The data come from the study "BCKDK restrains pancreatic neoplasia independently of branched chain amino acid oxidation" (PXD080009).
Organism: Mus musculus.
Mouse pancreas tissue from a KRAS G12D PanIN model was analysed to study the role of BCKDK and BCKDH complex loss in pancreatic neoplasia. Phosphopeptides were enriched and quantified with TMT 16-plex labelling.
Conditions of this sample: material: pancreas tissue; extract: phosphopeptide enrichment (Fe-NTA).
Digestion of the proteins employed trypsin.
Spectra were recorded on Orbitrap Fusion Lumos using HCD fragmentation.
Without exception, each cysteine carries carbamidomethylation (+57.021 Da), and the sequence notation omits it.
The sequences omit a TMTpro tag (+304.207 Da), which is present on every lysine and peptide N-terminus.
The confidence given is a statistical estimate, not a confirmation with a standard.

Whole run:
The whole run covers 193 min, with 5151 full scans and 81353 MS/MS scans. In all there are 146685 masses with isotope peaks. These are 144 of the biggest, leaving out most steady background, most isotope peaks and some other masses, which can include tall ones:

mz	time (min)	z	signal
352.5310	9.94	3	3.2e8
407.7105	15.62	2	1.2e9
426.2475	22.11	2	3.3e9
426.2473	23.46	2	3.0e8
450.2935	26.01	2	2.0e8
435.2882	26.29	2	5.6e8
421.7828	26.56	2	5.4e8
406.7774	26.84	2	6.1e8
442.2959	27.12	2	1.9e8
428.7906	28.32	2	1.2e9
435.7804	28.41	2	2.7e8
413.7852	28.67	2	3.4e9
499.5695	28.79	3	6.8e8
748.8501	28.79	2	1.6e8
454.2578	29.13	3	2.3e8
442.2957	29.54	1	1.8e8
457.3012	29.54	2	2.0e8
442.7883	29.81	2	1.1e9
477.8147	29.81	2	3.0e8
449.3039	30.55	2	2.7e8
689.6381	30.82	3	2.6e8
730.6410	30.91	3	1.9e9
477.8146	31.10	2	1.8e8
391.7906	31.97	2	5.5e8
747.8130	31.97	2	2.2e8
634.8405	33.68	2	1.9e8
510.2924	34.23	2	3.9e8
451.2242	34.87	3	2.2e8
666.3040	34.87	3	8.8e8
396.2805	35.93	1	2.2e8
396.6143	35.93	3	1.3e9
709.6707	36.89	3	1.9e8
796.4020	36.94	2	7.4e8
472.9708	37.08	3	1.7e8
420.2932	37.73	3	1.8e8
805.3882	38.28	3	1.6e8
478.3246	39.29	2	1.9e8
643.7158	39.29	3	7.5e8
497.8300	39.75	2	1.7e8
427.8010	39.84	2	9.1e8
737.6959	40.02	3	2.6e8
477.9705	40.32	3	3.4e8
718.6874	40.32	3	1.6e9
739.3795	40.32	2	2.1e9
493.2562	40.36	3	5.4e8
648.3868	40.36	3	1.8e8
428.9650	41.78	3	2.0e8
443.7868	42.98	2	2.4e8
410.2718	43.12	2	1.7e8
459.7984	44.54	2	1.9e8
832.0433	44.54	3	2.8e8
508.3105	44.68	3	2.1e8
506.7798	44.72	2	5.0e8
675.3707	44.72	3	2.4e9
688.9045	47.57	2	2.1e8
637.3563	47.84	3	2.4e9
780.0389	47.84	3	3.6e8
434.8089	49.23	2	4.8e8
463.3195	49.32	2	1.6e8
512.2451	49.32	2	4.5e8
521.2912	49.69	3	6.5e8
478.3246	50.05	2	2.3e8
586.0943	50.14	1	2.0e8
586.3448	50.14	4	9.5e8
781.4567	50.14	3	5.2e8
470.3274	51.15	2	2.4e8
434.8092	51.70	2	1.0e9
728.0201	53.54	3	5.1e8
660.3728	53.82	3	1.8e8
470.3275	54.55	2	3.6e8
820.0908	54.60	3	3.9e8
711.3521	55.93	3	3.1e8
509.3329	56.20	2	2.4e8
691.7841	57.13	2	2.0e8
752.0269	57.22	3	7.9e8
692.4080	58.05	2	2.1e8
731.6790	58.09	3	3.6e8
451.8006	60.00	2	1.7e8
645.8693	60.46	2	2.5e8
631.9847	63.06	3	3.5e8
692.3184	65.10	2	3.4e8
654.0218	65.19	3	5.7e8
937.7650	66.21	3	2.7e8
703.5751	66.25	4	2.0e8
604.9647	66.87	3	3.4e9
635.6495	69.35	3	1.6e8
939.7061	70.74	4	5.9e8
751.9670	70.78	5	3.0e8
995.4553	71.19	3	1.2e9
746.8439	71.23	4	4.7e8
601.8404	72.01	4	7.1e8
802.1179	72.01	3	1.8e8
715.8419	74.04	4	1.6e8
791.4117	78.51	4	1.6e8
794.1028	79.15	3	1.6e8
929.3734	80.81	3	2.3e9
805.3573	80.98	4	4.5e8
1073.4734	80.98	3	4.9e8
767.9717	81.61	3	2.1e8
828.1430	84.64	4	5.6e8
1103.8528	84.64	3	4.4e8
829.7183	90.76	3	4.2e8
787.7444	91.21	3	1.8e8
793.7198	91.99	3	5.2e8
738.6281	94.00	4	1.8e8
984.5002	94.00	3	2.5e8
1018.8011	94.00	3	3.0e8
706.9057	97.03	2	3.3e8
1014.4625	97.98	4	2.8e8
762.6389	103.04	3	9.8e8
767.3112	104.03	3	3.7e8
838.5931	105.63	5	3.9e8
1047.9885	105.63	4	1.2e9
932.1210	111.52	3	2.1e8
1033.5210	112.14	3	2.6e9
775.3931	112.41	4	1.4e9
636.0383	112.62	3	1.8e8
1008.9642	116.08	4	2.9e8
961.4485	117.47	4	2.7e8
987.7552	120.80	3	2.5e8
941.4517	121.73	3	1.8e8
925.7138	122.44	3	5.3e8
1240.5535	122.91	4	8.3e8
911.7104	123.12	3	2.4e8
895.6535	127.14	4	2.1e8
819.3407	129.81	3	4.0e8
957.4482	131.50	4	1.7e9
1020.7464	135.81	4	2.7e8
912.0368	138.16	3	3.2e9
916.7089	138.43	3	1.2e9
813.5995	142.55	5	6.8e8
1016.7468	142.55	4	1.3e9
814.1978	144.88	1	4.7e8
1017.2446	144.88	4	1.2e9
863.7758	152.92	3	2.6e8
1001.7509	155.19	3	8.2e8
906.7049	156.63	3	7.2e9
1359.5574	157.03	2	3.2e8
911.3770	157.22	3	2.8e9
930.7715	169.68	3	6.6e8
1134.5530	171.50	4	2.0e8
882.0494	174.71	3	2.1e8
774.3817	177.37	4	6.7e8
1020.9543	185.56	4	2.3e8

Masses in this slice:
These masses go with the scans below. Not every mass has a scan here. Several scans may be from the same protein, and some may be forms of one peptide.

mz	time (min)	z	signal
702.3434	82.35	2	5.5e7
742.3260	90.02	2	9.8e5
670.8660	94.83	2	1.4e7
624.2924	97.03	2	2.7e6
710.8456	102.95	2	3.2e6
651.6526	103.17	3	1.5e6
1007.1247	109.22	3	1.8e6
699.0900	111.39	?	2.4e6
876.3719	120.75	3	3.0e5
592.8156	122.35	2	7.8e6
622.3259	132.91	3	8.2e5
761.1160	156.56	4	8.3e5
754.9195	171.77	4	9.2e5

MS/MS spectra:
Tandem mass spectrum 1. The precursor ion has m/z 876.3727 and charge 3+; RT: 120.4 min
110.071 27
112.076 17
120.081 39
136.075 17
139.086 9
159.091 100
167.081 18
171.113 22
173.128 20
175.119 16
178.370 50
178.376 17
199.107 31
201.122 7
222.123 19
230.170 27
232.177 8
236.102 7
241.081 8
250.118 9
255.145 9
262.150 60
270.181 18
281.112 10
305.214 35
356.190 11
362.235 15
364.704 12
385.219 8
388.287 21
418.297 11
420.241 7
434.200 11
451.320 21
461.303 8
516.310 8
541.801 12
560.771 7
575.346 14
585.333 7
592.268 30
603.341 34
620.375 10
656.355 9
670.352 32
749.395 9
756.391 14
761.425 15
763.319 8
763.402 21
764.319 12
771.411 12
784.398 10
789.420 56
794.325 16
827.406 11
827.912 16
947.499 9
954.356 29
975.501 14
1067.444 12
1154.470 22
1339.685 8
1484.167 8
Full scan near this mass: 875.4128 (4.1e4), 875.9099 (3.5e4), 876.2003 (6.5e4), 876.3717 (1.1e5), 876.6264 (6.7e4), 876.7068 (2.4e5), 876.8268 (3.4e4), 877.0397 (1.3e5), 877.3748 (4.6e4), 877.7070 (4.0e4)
Likeliest peptide: GPGSWWTS[Phospho]TESLCSDASGDSR
Probability: 55%
Lower-ranked matches: GPGSWWT[Phospho]STESLCSDASGDSR 20%; GPGSWWTST[Phospho]ESLCSDASGDSR 20%
From: KN motif and ankyrin repeat domain-containing protein 2 (Kank2, Q8BX02)
Ions assigned (top candidate): 159.091 = imm W, 175.119 = y1, 262.150 = y2, 305.214 = tag ion, 362.235 = b1, 434.200 = y4, 516.310 = b3, 575.346 = a4, 585.333 = b4-H2O, 592.268 = y6, 603.341 = b4, 761.425 = a5, 771.411 = b5-H2O, 789.420 = b5, 794.325 = y8, 947.499 = a6, 954.356 = y9, 975.501 = b6, 1067.444 = y10, 1154.470 = y11

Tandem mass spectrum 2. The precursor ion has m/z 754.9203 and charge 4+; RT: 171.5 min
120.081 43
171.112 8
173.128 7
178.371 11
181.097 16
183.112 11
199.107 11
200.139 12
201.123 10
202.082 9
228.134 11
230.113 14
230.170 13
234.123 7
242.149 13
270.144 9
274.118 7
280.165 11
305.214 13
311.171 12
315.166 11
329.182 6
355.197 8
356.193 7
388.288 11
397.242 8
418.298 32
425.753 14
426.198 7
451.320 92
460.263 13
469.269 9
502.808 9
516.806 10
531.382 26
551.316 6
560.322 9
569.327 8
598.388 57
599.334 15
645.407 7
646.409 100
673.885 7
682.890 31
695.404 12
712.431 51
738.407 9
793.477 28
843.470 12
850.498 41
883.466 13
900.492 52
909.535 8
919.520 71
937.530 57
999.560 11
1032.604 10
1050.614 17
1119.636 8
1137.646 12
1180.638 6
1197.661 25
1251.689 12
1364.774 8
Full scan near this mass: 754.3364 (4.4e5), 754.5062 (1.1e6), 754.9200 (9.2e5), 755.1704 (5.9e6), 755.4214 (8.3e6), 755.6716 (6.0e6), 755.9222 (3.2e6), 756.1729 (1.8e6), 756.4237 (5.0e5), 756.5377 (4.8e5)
Likeliest peptide: VFLWGSFRDNNGVIGLLEPM[Oxidation]K
Probability: 35%
From: Regulator of chromosome condensation (Rcc1, Q8VE37), if the peptide is right
Ions assigned: 120.081 = imm F, 305.214 = tag ion, 451.320 = y1, 460.263 = y5-H2O²⁺, 469.269 = y5²⁺, 516.806 = y6-H2O²⁺, 695.404 = y3, 919.520 = y5-H2O, 937.530 = y5, 1032.604 = y6-H2O, 1050.614 = y6
Probable co-eluting peptide: LLDFGSLSNLQVTQPTVGMNFK [z=4] - 531.382 = b2, 598.388 = y2, 646.409 = b3, 712.431 = y3, 793.477 = b4, 843.470 = y4, 850.498 = b5, 900.492 = y5, 999.560 = y6, 1137.646 = b8, 1197.661 = y8, 1251.689 = b9, 1364.774 = b10

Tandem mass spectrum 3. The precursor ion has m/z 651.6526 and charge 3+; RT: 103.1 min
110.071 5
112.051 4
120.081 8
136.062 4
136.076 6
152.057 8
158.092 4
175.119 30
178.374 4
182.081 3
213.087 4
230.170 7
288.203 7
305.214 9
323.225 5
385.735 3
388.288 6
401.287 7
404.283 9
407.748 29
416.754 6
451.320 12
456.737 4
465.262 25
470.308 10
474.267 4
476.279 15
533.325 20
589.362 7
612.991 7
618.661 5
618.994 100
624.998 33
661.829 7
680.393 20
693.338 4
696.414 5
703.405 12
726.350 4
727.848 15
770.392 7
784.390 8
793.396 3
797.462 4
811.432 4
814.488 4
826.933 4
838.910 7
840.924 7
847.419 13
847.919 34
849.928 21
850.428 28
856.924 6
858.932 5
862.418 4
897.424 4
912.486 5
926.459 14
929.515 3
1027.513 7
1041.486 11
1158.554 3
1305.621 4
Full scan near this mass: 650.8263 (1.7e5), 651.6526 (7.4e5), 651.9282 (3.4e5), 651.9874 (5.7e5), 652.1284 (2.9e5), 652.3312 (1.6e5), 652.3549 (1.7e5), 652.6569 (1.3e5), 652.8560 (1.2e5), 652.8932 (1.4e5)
Likeliest peptide: VEFMDDTSRS[Phospho]IIR
Probability: 80%
Lower-ranked matches: VEFMDDT[Phospho]SRSIIR 15%
From: Small ribosomal subunit protein eS28 (Rps28, P62858)
Ions assigned (top candidate): 120.081 = imm F, 158.092 = y1-NH3, 175.119 = y1, 288.203 = y2, 305.214 = tag ion, 401.287 = y3, 404.283 = b1, 407.748 = y7-H3PO4²⁺, 456.737 = y7²⁺, 465.262 = y8-H3PO4²⁺, 470.308 = y4-H3PO4, 533.325 = b2, 618.994 = parent-H3PO4³⁺, 661.829 = y11-H3PO4²⁺, 680.393 = b3, 693.338 = b9²⁺, 726.350 = y12-H3PO4²⁺, 727.848 = b10-H3PO4²⁺, 784.390 = b11-H3PO4²⁺, 811.432 = b4, 814.488 = y7-H3PO4, 926.459 = b5, 929.515 = y8-H3PO4, 1041.486 = b6

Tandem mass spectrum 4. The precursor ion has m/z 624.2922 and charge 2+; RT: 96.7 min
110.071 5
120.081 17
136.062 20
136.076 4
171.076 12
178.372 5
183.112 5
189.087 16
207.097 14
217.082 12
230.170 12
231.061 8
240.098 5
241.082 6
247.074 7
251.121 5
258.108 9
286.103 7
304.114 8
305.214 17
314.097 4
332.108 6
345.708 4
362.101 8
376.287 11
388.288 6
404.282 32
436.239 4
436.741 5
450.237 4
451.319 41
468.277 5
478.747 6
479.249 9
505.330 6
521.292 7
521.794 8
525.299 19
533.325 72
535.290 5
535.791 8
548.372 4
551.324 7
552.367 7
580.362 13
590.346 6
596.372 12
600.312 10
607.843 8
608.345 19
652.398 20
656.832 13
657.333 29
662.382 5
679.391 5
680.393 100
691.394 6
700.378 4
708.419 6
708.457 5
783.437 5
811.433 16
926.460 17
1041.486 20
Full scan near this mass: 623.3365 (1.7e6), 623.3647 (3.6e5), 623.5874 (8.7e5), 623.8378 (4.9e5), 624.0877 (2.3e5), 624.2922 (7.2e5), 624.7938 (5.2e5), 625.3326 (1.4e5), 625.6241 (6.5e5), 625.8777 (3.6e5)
Likeliest peptide: VEFMDDTS
Probability: 98%
From: Small ribosomal subunit protein eS28 (Rps28, P62858)
Ions assigned: 120.081 = imm F, 189.087 = y2-H2O, 207.097 = y2, 217.082 = int(DT), 231.061 = int(DD), 247.074 = int(MD), 304.114 = y3-H2O, 305.214 = tag ion, 314.097 = int(DDT-H2O), 332.108 = int(DDT), 362.101 = int(MDD), 376.287 = a1, 404.282 = b1, 505.330 = a2, 533.325 = b2, 652.398 = a3, 662.382 = b3-H2O, 680.393 = b3, 783.437 = a4, 811.433 = b4, 926.460 = b5, 1041.486 = b6

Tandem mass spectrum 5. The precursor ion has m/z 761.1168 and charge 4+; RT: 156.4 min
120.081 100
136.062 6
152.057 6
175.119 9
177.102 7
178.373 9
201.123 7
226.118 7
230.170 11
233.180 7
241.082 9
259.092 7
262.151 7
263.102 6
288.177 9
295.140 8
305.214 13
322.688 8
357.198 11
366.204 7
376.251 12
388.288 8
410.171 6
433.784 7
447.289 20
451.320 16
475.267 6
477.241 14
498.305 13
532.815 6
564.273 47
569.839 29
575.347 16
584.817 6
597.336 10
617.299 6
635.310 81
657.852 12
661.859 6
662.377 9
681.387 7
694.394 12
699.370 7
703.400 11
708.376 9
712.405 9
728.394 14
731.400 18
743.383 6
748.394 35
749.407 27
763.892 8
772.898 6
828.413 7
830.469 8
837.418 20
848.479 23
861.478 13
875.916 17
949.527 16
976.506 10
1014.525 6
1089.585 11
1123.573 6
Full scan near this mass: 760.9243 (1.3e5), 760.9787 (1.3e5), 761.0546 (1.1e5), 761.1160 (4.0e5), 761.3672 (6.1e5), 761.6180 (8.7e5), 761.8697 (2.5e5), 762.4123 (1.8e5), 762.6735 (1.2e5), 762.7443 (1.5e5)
Likeliest peptide: AAQSSVTAS[Phospho]PQTEEFFDLIASSQSR
Probability: 98%
From: G-protein-signaling modulator 1 (Gpsm1, Q6IR34)
Ions assigned: 120.081 = imm F, 175.119 = y1, 201.123 = int(VT), 226.118 = int(PQ), 241.082 = int(EE-H2O), 259.092 = int(EE), 262.151 = y2, 263.102 = int(FD), 305.214 = tag ion, 376.251 = b1, 410.171 = int(FFD), 447.289 = b2, 477.241 = y4, 564.273 = y5, 575.347 = b3, 617.299 = y6-H2O, 635.310 = y6, 662.377 = b4, 731.400 = b5-H2O, 748.394 = y7, 749.407 = b5, 830.469 = b6-H2O, 848.479 = b6, 861.478 = y8, 949.527 = b7, 976.506 = y9, 1089.585 = b9-H3PO4, 1123.573 = y10

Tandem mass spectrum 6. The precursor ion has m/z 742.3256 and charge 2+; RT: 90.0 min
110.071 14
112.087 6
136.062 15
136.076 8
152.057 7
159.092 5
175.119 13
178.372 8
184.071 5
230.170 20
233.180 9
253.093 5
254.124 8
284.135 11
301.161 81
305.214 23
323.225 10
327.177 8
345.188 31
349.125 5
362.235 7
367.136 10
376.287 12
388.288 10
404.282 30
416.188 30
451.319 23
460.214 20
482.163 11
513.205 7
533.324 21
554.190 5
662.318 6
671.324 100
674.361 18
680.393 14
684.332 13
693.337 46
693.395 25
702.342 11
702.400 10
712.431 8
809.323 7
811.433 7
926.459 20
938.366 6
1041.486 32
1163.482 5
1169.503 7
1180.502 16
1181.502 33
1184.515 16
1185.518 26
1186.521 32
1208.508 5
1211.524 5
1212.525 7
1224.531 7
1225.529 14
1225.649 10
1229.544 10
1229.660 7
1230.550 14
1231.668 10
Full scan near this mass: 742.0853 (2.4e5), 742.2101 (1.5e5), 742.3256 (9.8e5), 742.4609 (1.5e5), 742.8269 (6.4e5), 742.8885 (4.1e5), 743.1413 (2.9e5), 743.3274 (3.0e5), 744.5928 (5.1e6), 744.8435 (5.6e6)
Against scan 4, this peptide measures about 236.07 Da heavier. Recurring here: that scan's b1, b2, b3, b4, b5 and b6.
Likeliest peptide: VEFMDDTS[Phospho]R
Probability: 80%
Lower-ranked matches: VEFMDDT[Phospho]SR 20%
From: Small ribosomal subunit protein eS28 (Rps28, P62858)
Ions assigned (top candidate): 112.087 = imm R-NH3, 175.119 = y1, 305.214 = tag ion, 345.188 = y3-H3PO4, 376.287 = a1, 404.282 = b1, 460.214 = y4-H3PO4, 533.324 = b2, 680.393 = b3, 693.337 = parent-H3PO4²⁺, 811.433 = b4, 926.459 = b5, 1041.486 = b6

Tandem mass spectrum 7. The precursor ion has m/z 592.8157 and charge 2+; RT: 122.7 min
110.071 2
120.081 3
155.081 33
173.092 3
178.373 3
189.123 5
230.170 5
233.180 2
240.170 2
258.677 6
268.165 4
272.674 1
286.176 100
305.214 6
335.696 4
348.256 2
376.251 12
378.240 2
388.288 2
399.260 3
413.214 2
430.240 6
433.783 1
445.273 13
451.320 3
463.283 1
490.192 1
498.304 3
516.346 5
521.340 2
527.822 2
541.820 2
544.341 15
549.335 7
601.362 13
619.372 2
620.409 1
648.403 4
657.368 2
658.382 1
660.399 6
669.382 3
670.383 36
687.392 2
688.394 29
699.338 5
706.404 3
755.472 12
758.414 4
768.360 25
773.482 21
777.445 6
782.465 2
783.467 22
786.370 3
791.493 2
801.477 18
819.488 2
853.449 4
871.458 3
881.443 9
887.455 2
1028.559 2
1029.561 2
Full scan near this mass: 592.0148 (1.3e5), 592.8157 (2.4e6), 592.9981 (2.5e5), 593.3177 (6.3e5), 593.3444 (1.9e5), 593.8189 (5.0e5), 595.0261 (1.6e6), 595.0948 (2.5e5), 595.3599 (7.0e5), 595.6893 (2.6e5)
Likeliest peptide: AS[Phospho]VGSLPGL
Probability: 99%
From: G-protein-signaling modulator 1 (Gpsm1, Q6IR34)
Ions assigned: 155.081 = int(PG), 189.123 = y2, 268.165 = y3-H2O, 286.176 = y3, 305.214 = tag ion, 348.256 = a1, 376.251 = b1, 399.260 = y4, 445.273 = b2-H3PO4, 544.341 = b3-H3PO4, 601.362 = b4-H3PO4, 688.394 = b5-H3PO4, 699.338 = b4, 768.360 = b5-H2O, 786.370 = b5, 801.477 = b6-H3PO4, 881.443 = b6-H2O

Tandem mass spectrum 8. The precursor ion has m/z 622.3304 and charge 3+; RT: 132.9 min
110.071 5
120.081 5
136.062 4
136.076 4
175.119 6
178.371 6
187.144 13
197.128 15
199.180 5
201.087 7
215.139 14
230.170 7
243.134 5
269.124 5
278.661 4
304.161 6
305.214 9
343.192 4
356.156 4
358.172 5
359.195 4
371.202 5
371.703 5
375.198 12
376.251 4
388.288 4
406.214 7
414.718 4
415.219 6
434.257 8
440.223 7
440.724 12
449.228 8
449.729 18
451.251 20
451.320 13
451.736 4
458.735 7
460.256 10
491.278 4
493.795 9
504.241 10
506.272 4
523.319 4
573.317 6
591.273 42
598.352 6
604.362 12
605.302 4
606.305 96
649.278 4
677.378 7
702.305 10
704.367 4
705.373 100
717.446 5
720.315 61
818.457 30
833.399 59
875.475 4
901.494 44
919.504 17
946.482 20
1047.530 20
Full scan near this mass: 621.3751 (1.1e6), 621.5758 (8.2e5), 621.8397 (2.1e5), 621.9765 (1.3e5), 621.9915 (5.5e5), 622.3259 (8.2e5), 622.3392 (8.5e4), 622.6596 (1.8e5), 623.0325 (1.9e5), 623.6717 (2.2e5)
Likeliest peptide: EGDVLTLLESEREA
Probability: 99%
From: Small ribosomal subunit protein eS28 (Rps28, P62858)
Ions assigned: 187.144 = int(LT-CO), 197.128 = int(LT-H2O), 201.087 = y2-H2O, 215.139 = int(LT), 243.134 = int(LE), 305.214 = tag ion, 358.172 = y3-NH3, 375.198 = y3, 434.257 = b1, 491.278 = b2, 504.241 = y4, 591.273 = y5, 606.305 = b3, 677.378 = a4, 702.305 = y6-H2O, 705.373 = b4, 720.315 = y6, 818.457 = b5, 833.399 = y7, 901.494 = b6-H2O, 919.504 = b6, 946.482 = y8, 1047.530 = y9

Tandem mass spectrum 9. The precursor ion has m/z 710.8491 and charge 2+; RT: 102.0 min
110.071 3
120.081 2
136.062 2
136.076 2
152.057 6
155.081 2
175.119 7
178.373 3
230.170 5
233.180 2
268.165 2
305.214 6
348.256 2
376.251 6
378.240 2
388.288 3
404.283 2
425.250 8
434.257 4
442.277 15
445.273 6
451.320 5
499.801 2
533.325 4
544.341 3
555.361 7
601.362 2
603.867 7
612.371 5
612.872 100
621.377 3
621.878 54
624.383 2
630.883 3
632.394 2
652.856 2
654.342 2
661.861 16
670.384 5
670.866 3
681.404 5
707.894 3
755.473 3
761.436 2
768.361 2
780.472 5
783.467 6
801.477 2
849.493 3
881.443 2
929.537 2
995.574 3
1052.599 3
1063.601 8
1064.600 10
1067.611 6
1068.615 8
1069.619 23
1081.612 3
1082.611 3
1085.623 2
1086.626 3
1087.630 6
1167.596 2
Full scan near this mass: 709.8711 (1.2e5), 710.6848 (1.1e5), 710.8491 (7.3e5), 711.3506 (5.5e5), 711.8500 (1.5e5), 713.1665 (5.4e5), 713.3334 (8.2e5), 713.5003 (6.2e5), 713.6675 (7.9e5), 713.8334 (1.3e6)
Likeliest peptide: AS[Phospho]VGS[Phospho]LPGLR
Probability: 99%
From: G-protein-signaling modulator 1 (Gpsm1, Q6IR34)
Ions assigned: 175.119 = y1, 268.165 = int(LPG), 305.214 = tag ion, 348.256 = a1, 376.251 = b1, 425.250 = y4-NH3, 442.277 = y4, 445.273 = b2-H3PO4, 544.341 = b3-H3PO4, 555.361 = y5, 601.362 = b4-H3PO4, 624.383 = y6-H3PO4, 661.861 = parent-H3PO4²⁺, 681.404 = y7-H3PO4, 768.361 = b5-H3PO4, 780.472 = y8-H3PO4, 881.443 = b6-H3PO4

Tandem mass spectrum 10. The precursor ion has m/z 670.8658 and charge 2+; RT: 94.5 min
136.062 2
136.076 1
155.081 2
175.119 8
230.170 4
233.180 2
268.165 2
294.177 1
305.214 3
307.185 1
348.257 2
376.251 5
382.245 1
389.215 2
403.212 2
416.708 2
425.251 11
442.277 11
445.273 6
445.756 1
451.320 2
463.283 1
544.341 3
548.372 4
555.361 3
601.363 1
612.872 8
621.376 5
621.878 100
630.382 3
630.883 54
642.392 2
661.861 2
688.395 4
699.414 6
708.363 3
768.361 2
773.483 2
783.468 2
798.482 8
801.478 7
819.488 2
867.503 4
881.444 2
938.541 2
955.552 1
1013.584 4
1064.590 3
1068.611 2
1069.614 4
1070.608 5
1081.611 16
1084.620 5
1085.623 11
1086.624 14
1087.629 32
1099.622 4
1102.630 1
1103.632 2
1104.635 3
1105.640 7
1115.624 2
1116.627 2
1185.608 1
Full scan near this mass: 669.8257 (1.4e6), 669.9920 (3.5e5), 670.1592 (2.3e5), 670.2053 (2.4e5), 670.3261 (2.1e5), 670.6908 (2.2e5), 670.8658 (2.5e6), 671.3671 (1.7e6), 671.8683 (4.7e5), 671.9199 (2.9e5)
Compared with scan 9, the neutral mass is about 79.97 Da lighter. Recurring here: scan 9's b1, y1, y4 and y5.
Likeliest peptide: AS[Phospho]VGSLPGLR
Probability: 99%
From: G-protein-signaling modulator 1 (Gpsm1, Q6IR34)
Ions assigned: 155.081 = int(PG), 175.119 = y1, 268.165 = int(LPG), 305.214 = tag ion, 348.257 = a1, 376.251 = b1, 425.251 = y4-NH3, 442.277 = y4, 445.273 = b2-H3PO4, 544.341 = b3-H3PO4, 555.361 = y5, 601.363 = b4-H3PO4, 621.878 = parent-H3PO4²⁺, 642.392 = y6, 661.861 = parent-H2O²⁺, 688.395 = b5-H3PO4, 699.414 = y7, 768.361 = b5-H2O, 798.482 = y8, 801.478 = b6-H3PO4, 867.503 = y9-H3PO4, 881.444 = b6-H2O, 955.552 = b8-H3PO4

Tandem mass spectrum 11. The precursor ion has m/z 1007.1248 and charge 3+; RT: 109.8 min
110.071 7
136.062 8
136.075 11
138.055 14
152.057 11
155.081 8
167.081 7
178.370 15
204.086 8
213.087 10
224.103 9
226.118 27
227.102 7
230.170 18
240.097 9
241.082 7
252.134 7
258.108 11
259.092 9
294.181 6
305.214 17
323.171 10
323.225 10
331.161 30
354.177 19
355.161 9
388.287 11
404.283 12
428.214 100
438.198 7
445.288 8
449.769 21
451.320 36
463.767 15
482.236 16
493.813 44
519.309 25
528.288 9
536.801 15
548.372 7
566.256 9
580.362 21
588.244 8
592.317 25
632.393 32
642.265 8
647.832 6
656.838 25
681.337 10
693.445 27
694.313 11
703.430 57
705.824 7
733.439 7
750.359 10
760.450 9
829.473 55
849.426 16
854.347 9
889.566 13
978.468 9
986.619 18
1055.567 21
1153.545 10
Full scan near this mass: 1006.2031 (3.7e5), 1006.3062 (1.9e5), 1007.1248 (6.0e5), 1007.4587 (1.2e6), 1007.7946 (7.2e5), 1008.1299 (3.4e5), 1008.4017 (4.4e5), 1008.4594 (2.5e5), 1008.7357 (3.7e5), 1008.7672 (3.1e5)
Likeliest peptide: VDLAGS[Phospho]PEQEASGLPDPQQQCPPGAS
Probability: 90%
From: G-protein-signaling modulator 1 (Gpsm1, Q6IR34)
Ions assigned: 226.118 = int(PGA), 252.134 = int(PPG), 305.214 = tag ion, 323.171 = int(PPGA), 331.161 = y4, 354.177 = int(PQQ), 355.161 = int(PEQ), 404.283 = b1, 428.214 = y5, 438.198 = int(PDPQ), 482.236 = int(PQQQ), 519.309 = b2, 566.256 = int(PDPQQ), 588.244 = y6, 632.393 = b3, 642.265 = int(PQQQC), 694.313 = int(PDPQQQ), 703.430 = b4, 760.450 = b5, 829.473 = b6-H3PO4, 1055.567 = b8-H3PO4, 1153.545 = b8

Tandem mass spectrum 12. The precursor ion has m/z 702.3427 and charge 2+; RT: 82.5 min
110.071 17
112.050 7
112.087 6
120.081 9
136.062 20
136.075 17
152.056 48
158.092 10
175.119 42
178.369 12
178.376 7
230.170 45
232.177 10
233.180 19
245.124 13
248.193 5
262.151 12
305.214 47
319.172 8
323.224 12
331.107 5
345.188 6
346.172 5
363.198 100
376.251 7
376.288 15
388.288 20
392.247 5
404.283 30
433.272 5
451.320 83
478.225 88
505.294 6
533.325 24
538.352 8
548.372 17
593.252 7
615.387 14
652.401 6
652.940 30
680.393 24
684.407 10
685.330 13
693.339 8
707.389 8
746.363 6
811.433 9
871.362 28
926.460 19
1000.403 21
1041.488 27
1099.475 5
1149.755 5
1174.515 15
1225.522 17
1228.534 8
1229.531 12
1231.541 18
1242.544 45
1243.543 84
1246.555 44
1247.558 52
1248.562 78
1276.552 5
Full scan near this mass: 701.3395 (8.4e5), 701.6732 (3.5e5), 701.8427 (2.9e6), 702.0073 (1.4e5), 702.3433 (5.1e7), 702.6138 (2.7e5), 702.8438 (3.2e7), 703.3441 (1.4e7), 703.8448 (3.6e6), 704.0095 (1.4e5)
Against scan 4, this peptide measures about 156.10 Da heavier. The peaks in common include scan 4's b1, b2, b3, b4, b5 and b6. Moved by the same mass: scan 4's y2 to 363.198 (y3 here).
Likeliest peptide: VEFMDDTSR
Probability: 99%
From: Small ribosomal subunit protein eS28 (Rps28, P62858)
Ions assigned: 112.087 = imm R-NH3, 120.081 = imm F, 158.092 = y1-NH3, 175.119 = y1, 245.124 = y2-NH3, 262.151 = y2, 305.214 = tag ion, 345.188 = y3-H2O, 346.172 = y3-NH3, 363.198 = y3, 376.288 = a1, 404.283 = b1, 478.225 = y4, 533.325 = b2, 593.252 = y5, 652.401 = a3, 680.393 = b3, 693.339 = parent-H2O²⁺, 811.433 = b4, 871.362 = y7, 926.460 = b5, 1000.403 = y8, 1041.488 = b6

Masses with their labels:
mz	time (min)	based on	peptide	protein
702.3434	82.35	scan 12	VEFMDDTSR	Rps28
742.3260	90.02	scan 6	VEFMDDTS[Phospho]R (site uncertain)	Rps28
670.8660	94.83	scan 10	AS[Phospho]VGSLPGLR	Gpsm1
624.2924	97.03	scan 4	VEFMDDTS	Rps28
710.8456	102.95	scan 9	AS[Phospho]VGS[Phospho]LPGLR	Gpsm1
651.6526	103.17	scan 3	VEFMDDTSRS[Phospho]IIR (site uncertain)	Rps28
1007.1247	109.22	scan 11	VDLAGS[Phospho]PEQEASGLPDPQQQCPPGAS	Gpsm1
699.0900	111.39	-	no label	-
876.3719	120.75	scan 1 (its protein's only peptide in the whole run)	GPGSWWTS[Phospho]TESLCSDASGDSR (site uncertain)	Kank2 (rests on one peptide)
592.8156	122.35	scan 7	AS[Phospho]VGSLPGL	Gpsm1
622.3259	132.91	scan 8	EGDVLTLLESEREA	Rps28
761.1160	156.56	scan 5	AAQSSVTAS[Phospho]PQTEEFFDLIASSQSR	Gpsm1
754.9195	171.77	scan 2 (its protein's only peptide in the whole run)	VFLWGSFRDNNGVIGLLEPM[Oxidation]K (only a guess)	Rcc1, if the peptide is right (rests on one peptide)

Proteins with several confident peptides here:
- Scans 3, 4, 6, 8 and 12: 4 peptides of Small ribosomal subunit protein eS28 (Rps28, P62858). These scans cover residues 32-44 and 52-65 of its 69 residues.
- Scans 5, 7, 9, 10 and 11: 4 peptides of G-protein-signaling modulator 1 (Gpsm1, Q6IR34). These scans cover residues 535-559, 566-575 and 648-673 of its 673 residues.